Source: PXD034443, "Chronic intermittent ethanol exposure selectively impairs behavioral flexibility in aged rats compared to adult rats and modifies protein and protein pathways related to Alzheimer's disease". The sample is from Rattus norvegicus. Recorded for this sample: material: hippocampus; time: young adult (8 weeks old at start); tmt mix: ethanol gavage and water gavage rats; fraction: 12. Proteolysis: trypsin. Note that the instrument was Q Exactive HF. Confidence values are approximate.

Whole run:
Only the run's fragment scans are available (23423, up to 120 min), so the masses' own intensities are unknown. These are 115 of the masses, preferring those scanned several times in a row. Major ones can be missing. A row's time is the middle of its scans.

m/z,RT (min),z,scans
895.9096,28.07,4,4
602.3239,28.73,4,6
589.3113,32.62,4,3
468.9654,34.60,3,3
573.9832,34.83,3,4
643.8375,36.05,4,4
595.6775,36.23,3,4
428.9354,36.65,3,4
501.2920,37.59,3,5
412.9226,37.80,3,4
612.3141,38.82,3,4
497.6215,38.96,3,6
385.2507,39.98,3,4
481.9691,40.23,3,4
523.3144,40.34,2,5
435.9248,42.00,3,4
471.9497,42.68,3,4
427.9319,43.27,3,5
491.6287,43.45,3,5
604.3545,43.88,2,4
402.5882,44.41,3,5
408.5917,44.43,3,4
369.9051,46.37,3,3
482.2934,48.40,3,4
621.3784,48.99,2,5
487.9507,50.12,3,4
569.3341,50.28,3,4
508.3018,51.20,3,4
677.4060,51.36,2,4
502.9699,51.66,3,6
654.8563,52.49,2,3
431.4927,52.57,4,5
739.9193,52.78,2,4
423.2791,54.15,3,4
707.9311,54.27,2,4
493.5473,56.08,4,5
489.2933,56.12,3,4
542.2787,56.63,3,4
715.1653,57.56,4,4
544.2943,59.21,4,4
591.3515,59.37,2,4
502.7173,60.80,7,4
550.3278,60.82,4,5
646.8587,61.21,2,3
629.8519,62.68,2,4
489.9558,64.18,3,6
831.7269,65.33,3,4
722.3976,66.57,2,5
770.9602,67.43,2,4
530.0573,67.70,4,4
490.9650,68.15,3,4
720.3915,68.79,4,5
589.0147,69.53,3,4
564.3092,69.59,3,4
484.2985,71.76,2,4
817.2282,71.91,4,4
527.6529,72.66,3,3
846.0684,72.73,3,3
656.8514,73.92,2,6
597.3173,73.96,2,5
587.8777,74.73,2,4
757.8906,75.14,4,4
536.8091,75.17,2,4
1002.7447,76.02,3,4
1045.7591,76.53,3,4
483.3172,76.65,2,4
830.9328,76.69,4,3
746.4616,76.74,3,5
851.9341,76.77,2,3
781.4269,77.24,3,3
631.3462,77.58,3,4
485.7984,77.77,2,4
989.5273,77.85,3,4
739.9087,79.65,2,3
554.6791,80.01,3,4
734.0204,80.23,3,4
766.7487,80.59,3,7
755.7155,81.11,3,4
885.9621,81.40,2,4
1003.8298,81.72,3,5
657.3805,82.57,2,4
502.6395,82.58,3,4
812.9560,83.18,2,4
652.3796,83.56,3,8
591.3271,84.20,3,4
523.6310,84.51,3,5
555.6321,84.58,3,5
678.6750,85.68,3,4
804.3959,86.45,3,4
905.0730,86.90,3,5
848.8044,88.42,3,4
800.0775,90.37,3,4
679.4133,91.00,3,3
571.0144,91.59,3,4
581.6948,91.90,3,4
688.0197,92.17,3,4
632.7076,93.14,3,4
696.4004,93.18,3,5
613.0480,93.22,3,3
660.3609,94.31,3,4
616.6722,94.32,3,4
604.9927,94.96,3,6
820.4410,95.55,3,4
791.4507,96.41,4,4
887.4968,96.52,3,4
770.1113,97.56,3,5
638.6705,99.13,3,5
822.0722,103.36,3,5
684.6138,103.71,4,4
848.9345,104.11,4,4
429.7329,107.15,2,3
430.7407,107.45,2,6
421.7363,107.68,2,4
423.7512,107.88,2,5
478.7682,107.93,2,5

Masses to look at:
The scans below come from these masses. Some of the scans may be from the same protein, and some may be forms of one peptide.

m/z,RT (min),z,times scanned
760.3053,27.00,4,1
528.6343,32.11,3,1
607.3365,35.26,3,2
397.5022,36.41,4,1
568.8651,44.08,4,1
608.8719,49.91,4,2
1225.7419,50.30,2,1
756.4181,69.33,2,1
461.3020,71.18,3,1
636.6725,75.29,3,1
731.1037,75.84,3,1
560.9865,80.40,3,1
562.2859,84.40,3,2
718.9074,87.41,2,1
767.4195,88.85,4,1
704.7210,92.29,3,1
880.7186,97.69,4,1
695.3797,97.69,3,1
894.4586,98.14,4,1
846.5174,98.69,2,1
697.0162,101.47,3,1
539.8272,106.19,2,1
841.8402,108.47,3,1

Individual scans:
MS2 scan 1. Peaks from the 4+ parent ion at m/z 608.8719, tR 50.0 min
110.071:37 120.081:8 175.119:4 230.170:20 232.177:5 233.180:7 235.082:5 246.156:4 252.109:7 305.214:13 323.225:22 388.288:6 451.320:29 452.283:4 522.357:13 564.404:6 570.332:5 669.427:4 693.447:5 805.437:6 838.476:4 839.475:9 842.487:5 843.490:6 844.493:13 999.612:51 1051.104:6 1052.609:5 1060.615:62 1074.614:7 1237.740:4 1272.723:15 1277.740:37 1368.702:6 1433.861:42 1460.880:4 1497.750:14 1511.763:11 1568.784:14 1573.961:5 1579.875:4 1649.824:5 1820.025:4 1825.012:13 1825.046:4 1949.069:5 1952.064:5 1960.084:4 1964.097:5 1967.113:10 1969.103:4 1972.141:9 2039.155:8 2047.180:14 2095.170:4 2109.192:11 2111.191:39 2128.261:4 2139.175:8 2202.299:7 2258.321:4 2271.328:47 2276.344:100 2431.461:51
Call: [+304.2071]-FK[+304.2071]DPVK[+304.2071]D[-18.0106]GEAK[+304.2071] - 45%; or [+304.2071]-FK[+304.2071]DPVK[+304.2071]DGE[-18.0106]AK[+304.2071] - 40%
Protein: V-type proton ATPase catalytic subunit A (Atp6v1a, A0A1W2Q641)
Marked peaks for the leading candidate:
b3	999.612
y8	1433.861
y1	451.320
y2	522.357
tag ion	305.214
imm(F)	120.081
y5	805.437
b1	452.283
y6	1237.740

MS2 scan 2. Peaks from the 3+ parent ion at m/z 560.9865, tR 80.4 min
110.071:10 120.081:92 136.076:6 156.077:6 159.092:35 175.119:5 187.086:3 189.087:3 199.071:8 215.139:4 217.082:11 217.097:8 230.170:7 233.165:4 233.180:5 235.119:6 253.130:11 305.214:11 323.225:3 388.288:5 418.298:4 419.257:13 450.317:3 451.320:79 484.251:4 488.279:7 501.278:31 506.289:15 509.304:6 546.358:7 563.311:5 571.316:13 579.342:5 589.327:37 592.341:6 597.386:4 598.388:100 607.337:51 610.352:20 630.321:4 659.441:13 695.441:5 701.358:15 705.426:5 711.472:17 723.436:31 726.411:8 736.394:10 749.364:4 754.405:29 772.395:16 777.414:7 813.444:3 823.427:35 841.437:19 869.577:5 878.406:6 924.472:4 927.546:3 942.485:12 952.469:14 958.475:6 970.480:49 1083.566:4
Call: [+304.2071]-NSTFSELFK[+304.2071] - 99%
Protein: Transketolase (Tkt, P50137)
Marked peaks:
y2	598.388
imm(F)	120.081
y1	451.320
b3	607.337
b6	970.480
b3-H2O	589.327
b5-H2O	823.427
b4	754.405
b5	841.437
y3	711.472
b2	506.289
b6-H2O	952.469
b1	419.257
a6	942.485
internal SE	217.082
tag ion	305.214
b4-H2O	736.394
a4	726.411
internal SE-H2O	199.071
b2-H2O	488.279
a3	579.342
b7	1083.566
y5	927.546
a5	813.444
internal ST	189.087
Likely co-fragmented peptide: [+304.2071]-GFTLWAAEPGATR [z=3] - y1 175.119, y5 501.278, b2 509.304, b3 610.352, y6 630.321, y7 701.358, b4 723.436, y8 772.395, y9 958.475

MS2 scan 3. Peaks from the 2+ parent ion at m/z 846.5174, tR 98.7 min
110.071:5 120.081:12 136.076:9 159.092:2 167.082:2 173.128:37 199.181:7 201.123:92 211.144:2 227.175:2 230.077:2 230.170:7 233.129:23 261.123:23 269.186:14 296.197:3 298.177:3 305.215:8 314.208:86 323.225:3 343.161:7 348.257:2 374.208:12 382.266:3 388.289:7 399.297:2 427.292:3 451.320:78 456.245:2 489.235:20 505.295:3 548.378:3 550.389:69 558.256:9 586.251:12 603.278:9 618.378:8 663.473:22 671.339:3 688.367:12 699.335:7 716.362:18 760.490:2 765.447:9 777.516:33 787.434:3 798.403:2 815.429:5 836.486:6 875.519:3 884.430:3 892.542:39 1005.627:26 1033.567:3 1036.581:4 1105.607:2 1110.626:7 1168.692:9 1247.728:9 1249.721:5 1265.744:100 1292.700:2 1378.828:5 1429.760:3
Call: SLLIPYLDNLVK[+304.2071] - 99%
Protein: Importin 5 (Ipo5, A0ABK0LAL4)
Marked peaks:
y8	1265.744
b2	201.123
b3	314.208
y1	451.320
y2	550.389
y5	892.542
a2	173.128
y4	777.516
y6	1005.627
internal PY	261.123
internal PY-CO	233.129
y3	663.473
internal PYLD	489.235
internal PYLDNL	716.362
internal IPY	374.208
imm(Y)	136.076
y7	1168.692
y8-H2O	1247.728
internal PYLDN	603.278
tag ion	305.215
internal LDN	343.161
internal LL-CO	199.181
y9	1378.828
y5-NH3	875.519
b3-H2O	296.197
b4	427.292
a4	399.297
internal LDNL	456.245
y4-NH3	760.490
internal DN	230.077
internal LL	227.175
internal IP	211.144

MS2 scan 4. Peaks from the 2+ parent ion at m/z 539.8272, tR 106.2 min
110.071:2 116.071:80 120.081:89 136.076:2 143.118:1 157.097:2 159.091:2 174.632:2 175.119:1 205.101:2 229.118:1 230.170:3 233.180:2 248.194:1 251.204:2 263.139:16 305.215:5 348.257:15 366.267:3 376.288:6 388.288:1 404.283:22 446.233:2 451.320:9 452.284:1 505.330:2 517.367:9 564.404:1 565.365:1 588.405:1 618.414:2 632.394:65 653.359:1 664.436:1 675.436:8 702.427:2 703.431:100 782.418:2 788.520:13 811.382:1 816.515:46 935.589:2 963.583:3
Call: [+304.2071]-VLDALFP - 98%
Protein: V-type proton ATPase catalytic subunit A (Atp6v1a, A0A1W2Q641)
Marked peaks:
b4	703.431
imm(F)	120.081
y1	116.071
b3	632.394
b5	816.515
b1	404.283
y2	263.139
a5	788.520
b2	517.367
a4	675.436
a1	376.288
tag ion	305.215
b6	963.583
a6	935.589
internal LD	229.118

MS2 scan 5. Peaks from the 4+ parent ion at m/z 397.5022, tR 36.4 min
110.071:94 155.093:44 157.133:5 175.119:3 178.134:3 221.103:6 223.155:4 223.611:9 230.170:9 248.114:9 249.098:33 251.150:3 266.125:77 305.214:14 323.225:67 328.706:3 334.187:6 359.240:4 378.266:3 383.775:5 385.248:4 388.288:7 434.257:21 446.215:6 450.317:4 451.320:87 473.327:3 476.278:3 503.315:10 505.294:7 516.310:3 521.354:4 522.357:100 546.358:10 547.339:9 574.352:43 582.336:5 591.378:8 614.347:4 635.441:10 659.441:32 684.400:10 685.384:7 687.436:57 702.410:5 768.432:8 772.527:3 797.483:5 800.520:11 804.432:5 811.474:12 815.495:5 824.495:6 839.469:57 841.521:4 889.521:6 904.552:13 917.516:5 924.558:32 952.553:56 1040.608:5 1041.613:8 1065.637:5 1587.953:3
Call: [+304.2071]-HQPTAIIAK[+304.2071] - 98%
Protein: Transketolase (Tkt, P50137)
Marked peaks:
y2	522.357
imm(H)	110.071
y1	451.320
b5	839.469
b6	952.553
a6	924.558
tag ion	305.214
a5	811.474
y3	635.441
b4	768.432
b7	1065.637

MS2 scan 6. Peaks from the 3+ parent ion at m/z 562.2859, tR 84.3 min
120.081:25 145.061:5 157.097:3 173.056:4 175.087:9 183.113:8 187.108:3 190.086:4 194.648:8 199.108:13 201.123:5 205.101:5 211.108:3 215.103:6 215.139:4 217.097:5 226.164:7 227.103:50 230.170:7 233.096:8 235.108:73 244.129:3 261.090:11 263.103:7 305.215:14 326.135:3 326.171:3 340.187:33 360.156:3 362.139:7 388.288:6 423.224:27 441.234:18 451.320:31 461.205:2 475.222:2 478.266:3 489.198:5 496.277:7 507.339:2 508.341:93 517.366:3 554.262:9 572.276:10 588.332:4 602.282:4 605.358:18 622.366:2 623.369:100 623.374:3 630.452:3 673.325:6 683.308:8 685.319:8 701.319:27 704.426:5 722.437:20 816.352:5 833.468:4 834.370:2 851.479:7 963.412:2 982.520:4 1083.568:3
Call: DFPELTMEVDGK[+304.2071] - 99%
Protein: V-type proton ATPase catalytic subunit A (Atp6v1a, A0A1W2Q641)
Marked peaks:
y3	623.369
y2	508.341
a2	235.108
internal PE	227.103
internal PEL	340.187
y1	451.320
internal PELTME	701.319
imm(F)	120.081
y4	722.437
y3-H2O	605.358
internal PELT	441.234
tag ion	305.215
internal PE-CO	199.108
internal ME	261.090
internal PELTM	572.276
b6-H2O	685.319
internal TM	233.096
y5	851.479
y1++	226.164
b2	263.103
internal TME	362.139
internal VD	215.103
internal TM-CO	205.101
b4	489.198
y4-H2O	704.426
b7-H2O	816.352
internal DG-CO	145.061
internal DG	173.056
y5-H2O	833.468
y6	982.520
b5	602.282
internal LT	215.139
y7	1083.568
internal VD-CO	187.108
b3	360.156
b7	834.370
internal ELTM	475.222
b8	963.412
a4	461.205

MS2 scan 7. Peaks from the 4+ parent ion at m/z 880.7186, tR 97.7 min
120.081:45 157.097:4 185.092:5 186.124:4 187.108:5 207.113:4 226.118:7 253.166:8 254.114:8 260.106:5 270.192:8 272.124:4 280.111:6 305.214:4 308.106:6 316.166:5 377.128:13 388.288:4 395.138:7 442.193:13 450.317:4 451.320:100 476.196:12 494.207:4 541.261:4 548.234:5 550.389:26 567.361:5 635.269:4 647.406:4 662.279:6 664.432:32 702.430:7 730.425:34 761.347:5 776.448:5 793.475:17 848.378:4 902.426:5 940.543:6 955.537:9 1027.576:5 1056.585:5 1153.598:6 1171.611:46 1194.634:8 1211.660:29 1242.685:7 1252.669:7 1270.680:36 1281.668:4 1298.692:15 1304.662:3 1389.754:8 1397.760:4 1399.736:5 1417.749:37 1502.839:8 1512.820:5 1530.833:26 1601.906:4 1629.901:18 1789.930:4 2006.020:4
Call: LRPLSYPQTDVFLVC[+57.0215]FSVVSPSSFENVK[+304.2071] - 99%
Protein: Cell division control protein 42 homolog (Cdc42, Q8CFN2)
Marked peaks:
y1	451.320
b10	1171.611
imm(F)	120.081
b12	1417.749
b11	1270.680
b6	730.425
y3	664.432
y8	1211.660
y2	550.389
b13	1530.833
b14	1629.901
y4	793.475
y9	1298.692
internal C[+57.0215]FS-H2O	377.128
internal PQTD	442.193
b8	955.537
a12	1389.754
y8-NH3	1194.634
b2	270.192
a13	1502.839
b2-NH3	253.166
internal SPS-H2O	254.114
a6	702.430
internal PQ	226.118
a11	1242.685
internal C[+57.0215]FS	395.138
b11-H2O	1252.669
y5	940.543
b10-H2O	1153.598
internal C[+57.0215]F	308.106
internal C[+57.0215]F-CO	280.111
internal PSSFEN	662.279
y4-NH3	776.448
b12-H2O	1399.736
y6	1027.576
internal SP	185.092
internal PSSFE	548.234
internal SV	187.108
b9	1056.585
b13-H2O	1512.820
internal VC[+57.0215]	260.106
b5	567.361
b17-H2O	2006.020
y3-NH3	647.406
a14	1601.906
b15	1789.930
internal VC[+57.0215]FS	494.207
y9-NH3	1281.668
internal SP-CO	157.097
internal SPS	272.124
internal PQTDV	541.261
y10	1397.760
tag ion	305.214

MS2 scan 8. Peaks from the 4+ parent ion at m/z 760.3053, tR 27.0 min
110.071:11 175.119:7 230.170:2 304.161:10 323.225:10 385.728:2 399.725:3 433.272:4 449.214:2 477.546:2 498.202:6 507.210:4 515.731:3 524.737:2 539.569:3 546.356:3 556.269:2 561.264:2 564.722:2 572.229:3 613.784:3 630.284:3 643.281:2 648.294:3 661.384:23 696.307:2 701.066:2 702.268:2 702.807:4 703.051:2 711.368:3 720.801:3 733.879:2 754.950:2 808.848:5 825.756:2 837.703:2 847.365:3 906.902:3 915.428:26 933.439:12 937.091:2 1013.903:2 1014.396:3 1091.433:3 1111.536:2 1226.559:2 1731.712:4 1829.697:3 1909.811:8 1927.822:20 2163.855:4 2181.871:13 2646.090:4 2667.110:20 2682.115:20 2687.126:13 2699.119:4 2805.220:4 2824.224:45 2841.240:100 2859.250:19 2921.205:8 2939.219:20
Call: no peptide assigned

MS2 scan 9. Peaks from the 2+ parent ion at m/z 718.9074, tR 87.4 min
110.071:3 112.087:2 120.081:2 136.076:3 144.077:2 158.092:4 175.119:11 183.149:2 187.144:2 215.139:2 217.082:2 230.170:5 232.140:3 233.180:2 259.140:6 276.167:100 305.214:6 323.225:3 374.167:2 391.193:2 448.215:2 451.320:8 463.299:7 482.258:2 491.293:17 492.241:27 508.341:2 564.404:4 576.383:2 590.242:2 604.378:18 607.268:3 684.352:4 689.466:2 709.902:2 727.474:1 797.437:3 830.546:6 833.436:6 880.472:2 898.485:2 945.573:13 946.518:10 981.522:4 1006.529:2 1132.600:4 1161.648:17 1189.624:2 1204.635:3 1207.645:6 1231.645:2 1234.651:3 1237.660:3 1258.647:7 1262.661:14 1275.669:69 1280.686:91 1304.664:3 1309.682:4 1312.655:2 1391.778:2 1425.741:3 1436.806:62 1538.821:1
Call: [+304.2071]-WLLLDTDTR - 99%
Protein: Echinoderm microtubule-associated protein-like 2 (Eml2, Q6P6T4)
Marked peaks:
y2	276.167
precursor	1436.806
y4	492.241
b2	604.378
b1	491.293
b7	1161.648
b5	945.573
y1	175.119
y8	946.518
a1	463.299
y2-NH3	259.140
tag ion	305.214
y7	833.436
b4	830.546
y1-NH3	158.092
y5	607.268
a2	576.383
internal DT	217.082
imm(R-NH3)	112.087
y5-NH3	590.242
a3	689.466
y3-NH3	374.167
y3	391.193
precursor-H2O++	709.902

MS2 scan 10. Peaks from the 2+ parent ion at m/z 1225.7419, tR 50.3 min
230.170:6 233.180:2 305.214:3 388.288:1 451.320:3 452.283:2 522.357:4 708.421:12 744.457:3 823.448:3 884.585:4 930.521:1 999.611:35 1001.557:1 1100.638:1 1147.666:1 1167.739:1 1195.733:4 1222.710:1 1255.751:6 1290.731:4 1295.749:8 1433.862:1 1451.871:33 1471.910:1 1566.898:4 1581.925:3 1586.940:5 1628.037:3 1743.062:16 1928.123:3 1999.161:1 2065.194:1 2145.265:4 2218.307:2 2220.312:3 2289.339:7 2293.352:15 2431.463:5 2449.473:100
Call: [+304.2071]-FK[+304.2071]DPVK[+304.2071]DGEAK[+304.2071] - 99%
Protein: V-type proton ATPase catalytic subunit A (Atp6v1a, A0A1W2Q641)
Marked peaks:
b3	999.611
y8	1451.871
b7	1743.062
y4	708.421
y6	1255.751
b5	1195.733
b2	884.585
y9	1566.898
y2	522.357
y1	451.320
b6	1628.037
y5	823.448
tag ion	305.214
internal K[+304.2071]DPV	744.457
b1	452.283
a5	1167.739
y8-H2O	1433.862
internal PVK[+304.2071]DGE	930.521

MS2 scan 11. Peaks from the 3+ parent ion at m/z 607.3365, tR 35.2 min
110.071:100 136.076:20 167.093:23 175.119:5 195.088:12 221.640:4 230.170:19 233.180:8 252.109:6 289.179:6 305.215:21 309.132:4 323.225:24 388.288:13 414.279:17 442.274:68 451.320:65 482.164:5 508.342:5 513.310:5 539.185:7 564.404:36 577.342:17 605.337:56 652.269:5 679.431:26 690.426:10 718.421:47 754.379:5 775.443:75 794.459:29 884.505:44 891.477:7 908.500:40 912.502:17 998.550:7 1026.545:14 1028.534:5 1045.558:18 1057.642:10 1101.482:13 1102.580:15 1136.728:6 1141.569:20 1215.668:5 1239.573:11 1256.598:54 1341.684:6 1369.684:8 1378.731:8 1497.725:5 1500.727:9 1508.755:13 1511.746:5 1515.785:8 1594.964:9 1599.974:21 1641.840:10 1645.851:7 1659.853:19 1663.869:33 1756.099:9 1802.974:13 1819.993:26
Call: [+304.2071]-HYLGHNDDIK[+304.2071] - 99%
Protein: Echinoderm microtubule-associated protein-like 2 (Eml2, Q6P6T4)
Marked peaks:
imm(H)	110.071
b4	775.443
b1	442.274
y1	451.320
b2	605.337
b8	1256.598
b3	718.421
a5	884.505
y5	908.500
y2	564.404
y4	794.459
y3	679.431
precursor	1819.993
internal GH-CO	167.093
tag ion	305.215
b7	1141.569
imm(Y)	136.076
y6	1045.558
a1	414.279
a2	577.342
b5	912.502
y7	1102.580
b6	1026.545
internal GH	195.088
b8-NH3	1239.573
a3	690.426
b9	1369.684
y9	1378.731
y5-NH3	891.477
a6	998.550
internal HN	252.109
a9	1341.684
y8	1215.668
internal HNDD	482.164
y6-NH3	1028.534
b1++	221.640
internal GHN	309.132

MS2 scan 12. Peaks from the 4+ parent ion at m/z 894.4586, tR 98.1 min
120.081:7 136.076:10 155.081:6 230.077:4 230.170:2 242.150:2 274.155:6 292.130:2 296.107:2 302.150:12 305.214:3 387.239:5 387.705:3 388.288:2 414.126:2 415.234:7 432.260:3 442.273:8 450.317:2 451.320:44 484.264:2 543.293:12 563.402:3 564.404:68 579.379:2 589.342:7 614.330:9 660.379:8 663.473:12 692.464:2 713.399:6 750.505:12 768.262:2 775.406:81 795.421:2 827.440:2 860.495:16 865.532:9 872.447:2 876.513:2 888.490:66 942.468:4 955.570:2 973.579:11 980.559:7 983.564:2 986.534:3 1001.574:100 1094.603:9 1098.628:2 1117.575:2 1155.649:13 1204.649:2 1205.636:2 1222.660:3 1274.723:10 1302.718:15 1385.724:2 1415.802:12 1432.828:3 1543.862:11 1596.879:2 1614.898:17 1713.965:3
Call: [+304.2071]-HFADLLPGFLQAVNDSC[+57.0215]YQNDDSVLK[+304.2071] - 99%
Protein: Importin 5 (Ipo5, A0ABK0LAL4)
Marked peaks:
b6	1001.574
b4	775.406
y2	564.404
b5	888.490
y1	451.320
b12	1614.898
a5	860.495
b9	1302.718
b8	1155.649
y3	663.473
y4	750.505
internal PGF	302.150
internal PGFLQ	543.293
b10	1415.802
b11	1543.862
a6	973.579
imm(Y)	136.076
a9	1274.723
internal PGFLQA	614.330
y5	865.532
y7	1094.603
b1	442.273
b3	660.379
b2	589.342
y6	980.559
internal LPGF	415.234
imm(F)	120.081
internal PG	155.081
internal ND	230.077
y8	1222.660
b13	1713.965
tag ion	305.214
b7	1098.628
internal YQ	292.130
b6-H2O	983.564
y8-NH3	1205.636
internal LQ	242.150
b12-H2O	1596.879
y8-H2O	1204.649
y9	1385.724

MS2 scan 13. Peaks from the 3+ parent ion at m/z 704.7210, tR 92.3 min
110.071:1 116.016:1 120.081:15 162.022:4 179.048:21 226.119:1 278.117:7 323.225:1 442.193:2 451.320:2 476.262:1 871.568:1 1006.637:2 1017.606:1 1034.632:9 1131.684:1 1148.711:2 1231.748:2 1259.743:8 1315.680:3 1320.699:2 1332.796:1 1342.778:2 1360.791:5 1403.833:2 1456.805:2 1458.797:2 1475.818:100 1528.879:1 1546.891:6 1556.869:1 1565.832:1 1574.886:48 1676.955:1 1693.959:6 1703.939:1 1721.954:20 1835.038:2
Call: [+304.2071]-LRPLSYPQTDVFLVC[+57.0215] - 99%
Protein: Cell division control protein 42 homolog (Cdc42, Q8CFN2)
Marked peaks:
b10	1475.818
b11	1574.886
y1	179.048
b12	1721.954
imm(F)	120.081
b6	1034.632
b8	1259.743
y2	278.117
a11	1546.891
a12	1693.959
b9	1360.791
a6	1006.637
b9-H2O	1342.778
b10-NH3	1458.797
b13	1835.038
internal PQTD	442.193
a8	1231.748
b11-H2O	1556.869
a9	1332.796
b7	1131.684
internal PQ	226.119
b6-NH3	1017.606
b12-H2O	1703.939
b5	871.568

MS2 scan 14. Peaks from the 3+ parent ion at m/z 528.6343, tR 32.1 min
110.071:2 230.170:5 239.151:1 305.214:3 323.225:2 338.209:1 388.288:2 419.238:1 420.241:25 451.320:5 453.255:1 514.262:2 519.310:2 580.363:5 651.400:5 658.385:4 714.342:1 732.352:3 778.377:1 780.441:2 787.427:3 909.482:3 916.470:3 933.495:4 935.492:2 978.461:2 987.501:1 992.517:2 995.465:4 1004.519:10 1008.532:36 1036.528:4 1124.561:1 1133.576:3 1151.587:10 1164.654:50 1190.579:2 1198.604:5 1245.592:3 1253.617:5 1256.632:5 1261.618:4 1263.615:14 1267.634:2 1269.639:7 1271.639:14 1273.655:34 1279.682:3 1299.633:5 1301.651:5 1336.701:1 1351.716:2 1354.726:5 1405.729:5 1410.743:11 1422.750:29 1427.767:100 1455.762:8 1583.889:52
Call: [+304.2071]-DVREEAEK[+304.2071] - 99%
Protein: Proteasome subunit alpha type-3 (Psma3, P18422)
Marked peaks:
precursor	1583.889
y7	1164.654
b1	420.241
y1	451.320
y2	580.363
y3	651.400
b5	933.495
b3-NH3	658.385
b7	1133.576
tag ion	305.214
b4-NH3	787.427
y5	909.482
b5-NH3	916.470
b2	519.310
y4	780.441
internal VREE	514.262
b3++	338.209
b6-NH3	987.501

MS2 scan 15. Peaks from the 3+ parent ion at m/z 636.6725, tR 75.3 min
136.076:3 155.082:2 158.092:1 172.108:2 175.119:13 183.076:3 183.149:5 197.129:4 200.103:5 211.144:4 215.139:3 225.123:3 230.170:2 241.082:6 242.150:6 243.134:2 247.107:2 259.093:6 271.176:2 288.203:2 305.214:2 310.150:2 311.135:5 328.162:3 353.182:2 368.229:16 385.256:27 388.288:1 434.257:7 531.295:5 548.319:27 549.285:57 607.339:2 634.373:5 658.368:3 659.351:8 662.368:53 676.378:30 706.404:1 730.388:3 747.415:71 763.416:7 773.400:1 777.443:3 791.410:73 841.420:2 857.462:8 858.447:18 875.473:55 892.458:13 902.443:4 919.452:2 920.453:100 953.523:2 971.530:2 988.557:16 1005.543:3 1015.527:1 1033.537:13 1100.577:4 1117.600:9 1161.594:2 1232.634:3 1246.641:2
Call: [+304.2071]-EDLEELQAQYPIR - 99%
Protein: NADH-cytochrome b5 reductase 1 (Cyb5r1, Q5EB81)
Marked peaks:
b5	920.453
b4	791.410
y6	747.415
b2	549.285
y7	875.473
b3	662.368
y5	676.378
y4	548.319
y3	385.256
y7-NH3	858.447
y3-NH3	368.229
y8	988.557
a5	892.458
b6	1033.537
y1	175.119
y9	1117.600
y5-NH3	659.351
b1	434.257
a4	763.416
internal LQ	242.150
internal EE	259.093
internal EE-H2O	241.082
internal QA	200.103
internal PI-CO	183.149
y4-NH3	531.295
a3	634.373
internal PI	211.144
y9-NH3	1100.577
b5-H2O	902.443
y6-NH3	730.388
internal LE-H2O	225.123
internal QAQ	328.162
imm(Y)	136.076
internal LE-CO	215.139
b8	1232.634
a6	1005.543
tag ion	305.214
b7	1161.594
internal LE	243.134
y8-NH3	971.530
y2-NH3	271.176
y10	1246.641
y2	288.203
internal QA-CO	172.108
y1-NH3	158.092
b6-H2O	1015.527
b4-H2O	773.400

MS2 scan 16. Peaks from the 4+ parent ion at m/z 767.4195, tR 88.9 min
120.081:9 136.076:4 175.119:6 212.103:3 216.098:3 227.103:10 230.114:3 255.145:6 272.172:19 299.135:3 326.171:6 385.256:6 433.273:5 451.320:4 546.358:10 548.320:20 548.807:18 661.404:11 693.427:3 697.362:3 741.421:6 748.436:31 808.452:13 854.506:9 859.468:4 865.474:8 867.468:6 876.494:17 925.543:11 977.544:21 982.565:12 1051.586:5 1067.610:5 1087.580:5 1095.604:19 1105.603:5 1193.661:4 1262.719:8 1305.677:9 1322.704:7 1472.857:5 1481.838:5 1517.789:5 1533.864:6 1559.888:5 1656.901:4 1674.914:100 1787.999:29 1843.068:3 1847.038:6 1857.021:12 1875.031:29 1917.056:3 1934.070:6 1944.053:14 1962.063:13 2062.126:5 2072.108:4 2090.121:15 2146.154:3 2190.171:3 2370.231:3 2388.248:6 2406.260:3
Call: [+304.2071]-GAIFDGIQRPLSDISSQTQSIYIPR - 99%
Protein: V-type proton ATPase catalytic subunit A (Atp6v1a, A0A1W2Q641)
Marked peaks:
b13	1674.914
y6	748.436
b15	1875.031
b14	1787.999
y8	977.544
y4	548.320
y2	272.172
y7	876.494
b17	2090.121
b16-H2O	1944.053
b5	808.452
b16	1962.063
b15-H2O	1857.021
y5	661.404
b3	546.358
imm(F)	120.081
b6	865.474
b9	1262.719
a16	1934.070
y3	385.256
b20-H2O	2388.248
y1	175.119
a15	1847.038
y2-NH3	255.145
a17	2062.126
b12	1559.888
b11	1472.857
y9	1105.603
b2	433.273
y9-H2O	1087.580
b17-H2O	2072.108
y7-NH3	859.468
imm(Y)	136.076
b13-H2O	1656.901
internal SQ	216.098
internal QT-H2O	212.103
b4	693.427
internal QT	230.114
b20	2406.260

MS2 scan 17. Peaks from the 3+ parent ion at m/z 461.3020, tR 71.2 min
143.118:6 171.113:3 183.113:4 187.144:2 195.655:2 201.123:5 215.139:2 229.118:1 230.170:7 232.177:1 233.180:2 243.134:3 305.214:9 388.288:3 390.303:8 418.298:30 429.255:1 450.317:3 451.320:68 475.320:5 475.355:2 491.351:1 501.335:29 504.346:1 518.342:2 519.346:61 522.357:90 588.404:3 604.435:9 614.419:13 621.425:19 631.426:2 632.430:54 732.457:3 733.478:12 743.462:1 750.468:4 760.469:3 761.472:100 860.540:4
Call: [+304.2071]-ITLEVAK[+304.2071] - 99%
Protein: V-type proton ATPase catalytic subunit A (Atp6v1a, A0A1W2Q641)
Marked peaks:
b4	761.472
y2	522.357
y1	451.320
b2	519.346
b3	632.430
b1	418.298
b2-H2O	501.335
y3	621.425
b3-H2O	614.419
a4	733.478
tag ion	305.214
a3	604.435
a1	390.303
internal VA-CO	143.118
internal EV-CO	201.123
y4	750.468
b5	860.540
internal LE	243.134
y4-H2O	732.457
internal VA	171.113
internal TL	215.139
internal TL-CO	187.144
b4-H2O	743.462
a2	491.351
internal EV	229.118
y2-H2O	504.346

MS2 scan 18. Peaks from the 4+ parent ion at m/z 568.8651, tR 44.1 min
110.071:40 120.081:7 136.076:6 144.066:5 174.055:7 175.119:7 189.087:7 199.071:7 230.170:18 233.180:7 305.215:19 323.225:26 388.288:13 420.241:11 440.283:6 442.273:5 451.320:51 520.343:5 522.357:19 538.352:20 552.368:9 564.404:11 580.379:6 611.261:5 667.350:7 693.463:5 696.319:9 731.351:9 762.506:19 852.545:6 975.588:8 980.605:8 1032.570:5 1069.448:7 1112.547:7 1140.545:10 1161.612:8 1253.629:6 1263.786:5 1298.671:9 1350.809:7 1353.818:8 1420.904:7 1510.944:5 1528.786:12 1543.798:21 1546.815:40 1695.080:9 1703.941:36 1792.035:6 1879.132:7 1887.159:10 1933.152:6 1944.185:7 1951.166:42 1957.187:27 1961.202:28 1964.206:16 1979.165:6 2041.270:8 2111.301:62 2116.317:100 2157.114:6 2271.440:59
Call: [+304.2071]-DK[+304.2071]PEK[+304.2071]PLTK[+304.2071] - 90%
Protein: Calpastatin (Cast, P27321)
Marked peaks:
y1	451.320
y4	762.506
tag ion	305.215
b1	420.241
y2	552.368
y7	1420.904
b2	852.545
b5	1510.944

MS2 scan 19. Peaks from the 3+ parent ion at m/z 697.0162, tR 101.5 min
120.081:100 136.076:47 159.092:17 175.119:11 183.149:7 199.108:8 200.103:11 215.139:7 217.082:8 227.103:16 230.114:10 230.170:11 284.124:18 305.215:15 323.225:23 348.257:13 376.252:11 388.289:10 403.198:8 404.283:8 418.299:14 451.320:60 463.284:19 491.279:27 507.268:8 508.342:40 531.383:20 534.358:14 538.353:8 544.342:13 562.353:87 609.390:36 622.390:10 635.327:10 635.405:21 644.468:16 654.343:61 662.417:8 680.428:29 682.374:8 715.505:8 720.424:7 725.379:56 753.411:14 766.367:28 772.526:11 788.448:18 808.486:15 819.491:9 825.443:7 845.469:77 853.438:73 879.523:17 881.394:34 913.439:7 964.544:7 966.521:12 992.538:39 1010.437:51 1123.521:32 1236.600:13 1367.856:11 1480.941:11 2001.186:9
Call: [+304.2071]-ADYAQLLEDMQNAFR - 99%
Protein: V-type proton ATPase catalytic subunit A (Atp6v1a, A0A1W2Q641)
Marked peaks:
imm(F)	120.081
b5	853.438
b3	654.343
b4	725.379
y8	1010.437
imm(Y)	136.076
y7	881.394
y9	1123.521
y6	766.367
b2	491.279
a2	463.284
tag ion	305.215
y10	1236.600
a1	348.257
b6	966.521
y1	175.119
internal AQ	200.103
b1	376.252
y5	635.327
y4	507.268
a5	825.443

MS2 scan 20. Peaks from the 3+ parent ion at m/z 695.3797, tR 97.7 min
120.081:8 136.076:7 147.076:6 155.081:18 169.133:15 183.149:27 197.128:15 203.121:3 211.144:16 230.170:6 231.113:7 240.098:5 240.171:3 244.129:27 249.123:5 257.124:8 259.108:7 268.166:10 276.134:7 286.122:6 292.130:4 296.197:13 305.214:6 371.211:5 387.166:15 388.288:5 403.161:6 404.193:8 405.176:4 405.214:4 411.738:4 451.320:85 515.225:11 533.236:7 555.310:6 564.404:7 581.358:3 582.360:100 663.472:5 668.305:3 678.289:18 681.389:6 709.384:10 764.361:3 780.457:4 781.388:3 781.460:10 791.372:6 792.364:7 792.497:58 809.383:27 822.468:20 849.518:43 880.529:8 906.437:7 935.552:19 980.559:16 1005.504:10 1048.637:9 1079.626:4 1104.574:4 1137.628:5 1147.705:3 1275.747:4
Call: EFQQYLPVVMGPLMK[+304.2071] - 99%
Protein: Importin 5 (Ipo5, A0ABK0LAL4)
Marked peaks:
y2	582.360
y1	451.320
y4	792.497
y5	849.518
b6	809.383
internal LP-CO	183.149
b5-H2O	678.289
internal GP	155.081
y6	980.559
internal LP	211.144
b3-H2O	387.166
internal PV	197.128
internal PV-CO	169.133
internal PVV	296.197
b4-H2O	515.225
b8	1005.504
internal GPL	268.166
internal QQ	257.124
internal FQQ	404.193
imm(F)	120.081
imm(Y)	136.076
b7	906.437
b4	533.236
b6-NH3	792.364
b2-H2O	259.108
internal FQ	276.134
tag ion	305.214
internal MGP	286.122
b6-H2O	791.372
a2	249.123
y9	1275.747
internal QY	292.130
b9	1104.574
internal QYL	405.214
b3	405.176
y7	1079.626
a6	781.388

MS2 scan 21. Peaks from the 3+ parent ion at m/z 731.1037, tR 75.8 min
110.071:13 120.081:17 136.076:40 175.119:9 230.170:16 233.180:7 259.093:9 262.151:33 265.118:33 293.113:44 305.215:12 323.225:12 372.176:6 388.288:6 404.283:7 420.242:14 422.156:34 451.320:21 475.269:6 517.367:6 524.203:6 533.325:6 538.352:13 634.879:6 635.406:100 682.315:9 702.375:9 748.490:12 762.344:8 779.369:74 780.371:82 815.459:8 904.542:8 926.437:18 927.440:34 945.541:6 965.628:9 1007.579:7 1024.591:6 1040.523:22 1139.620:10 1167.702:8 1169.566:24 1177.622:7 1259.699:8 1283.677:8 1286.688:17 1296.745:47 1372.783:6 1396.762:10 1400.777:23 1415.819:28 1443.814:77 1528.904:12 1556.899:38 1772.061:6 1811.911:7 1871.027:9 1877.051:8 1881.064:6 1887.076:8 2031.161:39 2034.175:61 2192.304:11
Call: [+304.2071]-DIK[+304.2071]W[+15.9949]EFIPSK[+304.2071] - 90%
Protein: V-type proton ATPase catalytic subunit A (Atp6v1a, A0A1W2Q641)
Marked peaks:
y3	635.406
b6	1443.814
b5	1296.745
b7	1556.899
a6	1415.819
y1	451.320
imm(F)	120.081
b1	420.242
y2	538.352
a7	1528.904
y4	748.490
tag ion	305.215
b3	965.628
b4	1167.702
y6-NH3	1007.579
y6	1024.591
y9	1772.061
b2	533.325

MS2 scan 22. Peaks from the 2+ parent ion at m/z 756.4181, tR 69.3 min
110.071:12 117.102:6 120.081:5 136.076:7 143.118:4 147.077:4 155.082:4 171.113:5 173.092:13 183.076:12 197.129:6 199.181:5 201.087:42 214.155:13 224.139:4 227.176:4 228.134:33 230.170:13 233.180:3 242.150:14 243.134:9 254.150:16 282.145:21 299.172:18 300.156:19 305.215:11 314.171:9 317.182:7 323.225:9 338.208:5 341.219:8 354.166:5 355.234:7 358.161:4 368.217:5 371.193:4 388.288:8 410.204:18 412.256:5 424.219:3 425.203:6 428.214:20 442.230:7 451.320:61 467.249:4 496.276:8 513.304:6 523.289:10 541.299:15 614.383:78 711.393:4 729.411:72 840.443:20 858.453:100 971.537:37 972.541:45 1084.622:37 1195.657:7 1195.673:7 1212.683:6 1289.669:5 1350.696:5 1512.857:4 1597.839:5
Call: EAVQLLEDYK[+304.2071] - 99%
Protein: Sideroflexin-5 (Sfxn5, Q8CFD0)
Marked peaks:
y4	858.453
y2	614.383
y3	729.411
y1	451.320
y5 iso1	972.541
b2	201.087
y6	1084.622
y5	971.537
internal VQ	228.134
b3-H2O	282.145
y4-H2O	840.443
b4	428.214
b3	300.156
b4-H2O	410.204
internal AVQ	299.172
b5	541.299
internal QL	242.150
internal QL-CO	214.155
a2	173.092
b2-H2O	183.076
tag ion	305.215
b5-H2O	523.289
internal LE	243.134
internal VQL	341.219
internal QLL	355.234
y7-NH3	1195.657
imm(Y)	136.076
y7	1212.683
a5	513.304
internal LL-CO	199.181
internal AVQL	412.256
internal AV	171.113
internal LL	227.176
y3-H2O	711.393
internal AV-CO	143.118
internal LED	358.161

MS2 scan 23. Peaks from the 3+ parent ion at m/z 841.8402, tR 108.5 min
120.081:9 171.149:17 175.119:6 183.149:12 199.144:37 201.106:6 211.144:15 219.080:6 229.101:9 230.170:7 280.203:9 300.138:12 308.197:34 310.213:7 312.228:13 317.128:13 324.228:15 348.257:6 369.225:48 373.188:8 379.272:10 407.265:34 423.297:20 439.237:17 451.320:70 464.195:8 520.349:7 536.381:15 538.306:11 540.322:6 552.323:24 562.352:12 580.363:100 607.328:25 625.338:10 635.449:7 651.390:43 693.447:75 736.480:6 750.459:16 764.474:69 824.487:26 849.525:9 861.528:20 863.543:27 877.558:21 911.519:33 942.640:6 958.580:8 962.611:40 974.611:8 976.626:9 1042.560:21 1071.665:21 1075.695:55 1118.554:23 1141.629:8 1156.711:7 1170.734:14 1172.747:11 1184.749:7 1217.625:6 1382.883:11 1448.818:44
Call: VVLPMPILVLPPIVMSMLEK[+304.2071] - 99%
Protein: Sideroflexin-5 (Sfxn5, Q8CFD0)
Marked peaks:
y2	580.363
y3	693.447
y1	451.320
b10	1075.695
y10	1448.818
internal PMPILV	651.390
b9	962.611
b2	199.144
internal VLPP	407.265
internal LPP	308.197
y5	911.519
b8	863.543
y4	824.487
internal PMPIL	552.323
y6	1042.560
internal PILV	423.297
internal LPMP	439.237
a2	171.149
b7	750.459
internal PILVL	536.381
internal PIL	324.228
internal LP	211.144
b3	312.228
internal LP-CO	183.149
y2-H2O	562.352
internal PPIVM	538.306
b11	1172.747
b13	1382.883
internal PPIVMS	625.338
internal PM	229.101
y7	1141.629
internal VLP	310.213
internal MS	219.080
internal PM-CO	201.106
b5	540.322

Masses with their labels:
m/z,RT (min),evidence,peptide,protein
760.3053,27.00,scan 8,unassigned,-
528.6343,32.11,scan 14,[+304.2071]-DVREEAEK[+304.2071],Psma3
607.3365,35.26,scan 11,[+304.2071]-HYLGHNDDIK[+304.2071],Eml2
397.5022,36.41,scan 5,[+304.2071]-HQPTAIIAK[+304.2071],Tkt
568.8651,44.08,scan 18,[+304.2071]-DK[+304.2071]PEK[+304.2071]PLTK[+304.2071],Cast
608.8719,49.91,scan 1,[+304.2071]-FK[+304.2071]DPVK[+304.2071]D[-18.0106]GEAK[+304.2071] (site uncertain),Atp6v1a
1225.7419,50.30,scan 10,[+304.2071]-FK[+304.2071]DPVK[+304.2071]DGEAK[+304.2071],Atp6v1a
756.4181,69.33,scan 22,EAVQLLEDYK[+304.2071],Sfxn5
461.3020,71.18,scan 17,[+304.2071]-ITLEVAK[+304.2071],Atp6v1a
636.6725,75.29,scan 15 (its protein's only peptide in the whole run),[+304.2071]-EDLEELQAQYPIR,Cyb5r1 (rests on one peptide)
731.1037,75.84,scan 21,[+304.2071]-DIK[+304.2071]W[+15.9949]EFIPSK[+304.2071],Atp6v1a
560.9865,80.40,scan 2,[+304.2071]-NSTFSELFK[+304.2071],Tkt
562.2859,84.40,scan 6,DFPELTMEVDGK[+304.2071],Atp6v1a
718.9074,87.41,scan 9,[+304.2071]-WLLLDTDTR,Eml2
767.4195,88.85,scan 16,[+304.2071]-GAIFDGIQRPLSDISSQTQSIYIPR,Atp6v1a
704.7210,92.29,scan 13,[+304.2071]-LRPLSYPQTDVFLVC[+57.0215],Cdc42
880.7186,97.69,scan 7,LRPLSYPQTDVFLVC[+57.0215]FSVVSPSSFENVK[+304.2071],Cdc42
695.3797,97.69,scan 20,EFQQYLPVVMGPLMK[+304.2071],Ipo5
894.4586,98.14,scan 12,[+304.2071]-HFADLLPGFLQAVNDSC[+57.0215]YQNDDSVLK[+304.2071],Ipo5
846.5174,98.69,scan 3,SLLIPYLDNLVK[+304.2071],Ipo5
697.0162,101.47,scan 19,[+304.2071]-ADYAQLLEDMQNAFR,Atp6v1a
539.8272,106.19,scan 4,[+304.2071]-VLDALFP,Atp6v1a
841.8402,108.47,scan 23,VVLPMPILVLPPIVMSMLEK[+304.2071],Sfxn5

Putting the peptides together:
- Scans 1, 4, 6, 10, 16, 17, 19 and 21: 7 peptides of V-type proton ATPase catalytic subunit A (Atp6v1a, A0A1W2Q641). These scans cover residues 142-166, 176-185, 279-285, 336-347, 553-559, 632-642 and 645-659 of its 663 residues.
- Scans 2 and 5: 2 peptides of Transketolase (Tkt, P50137). These scans cover residues 233-241 and 344-352 of its 623 residues.
- Scans 3, 12 and 20: 3 peptides of Importin 5 (Ipo5, A0ABK0LAL4). These scans cover residues 358-383, 621-632 and 763-777 of its 1242 residues.
- Scans 7 and 13: 2 peptides of Cell division control protein 42 homolog (Cdc42, Q8CFN2). These scans cover residues 67-94 of its 191 residues.
- Scans 9 and 11: 2 peptides of Echinoderm microtubule-associated protein-like 2 (Eml2, Q6P6T4). These scans cover residues 100-109 and 442-450 of its 649 residues.
- Scans 22 and 23: 2 peptides of Sideroflexin-5 (Sfxn5, Q8CFD0). These scans cover residues 64-73 and 259-278 of its 342 residues.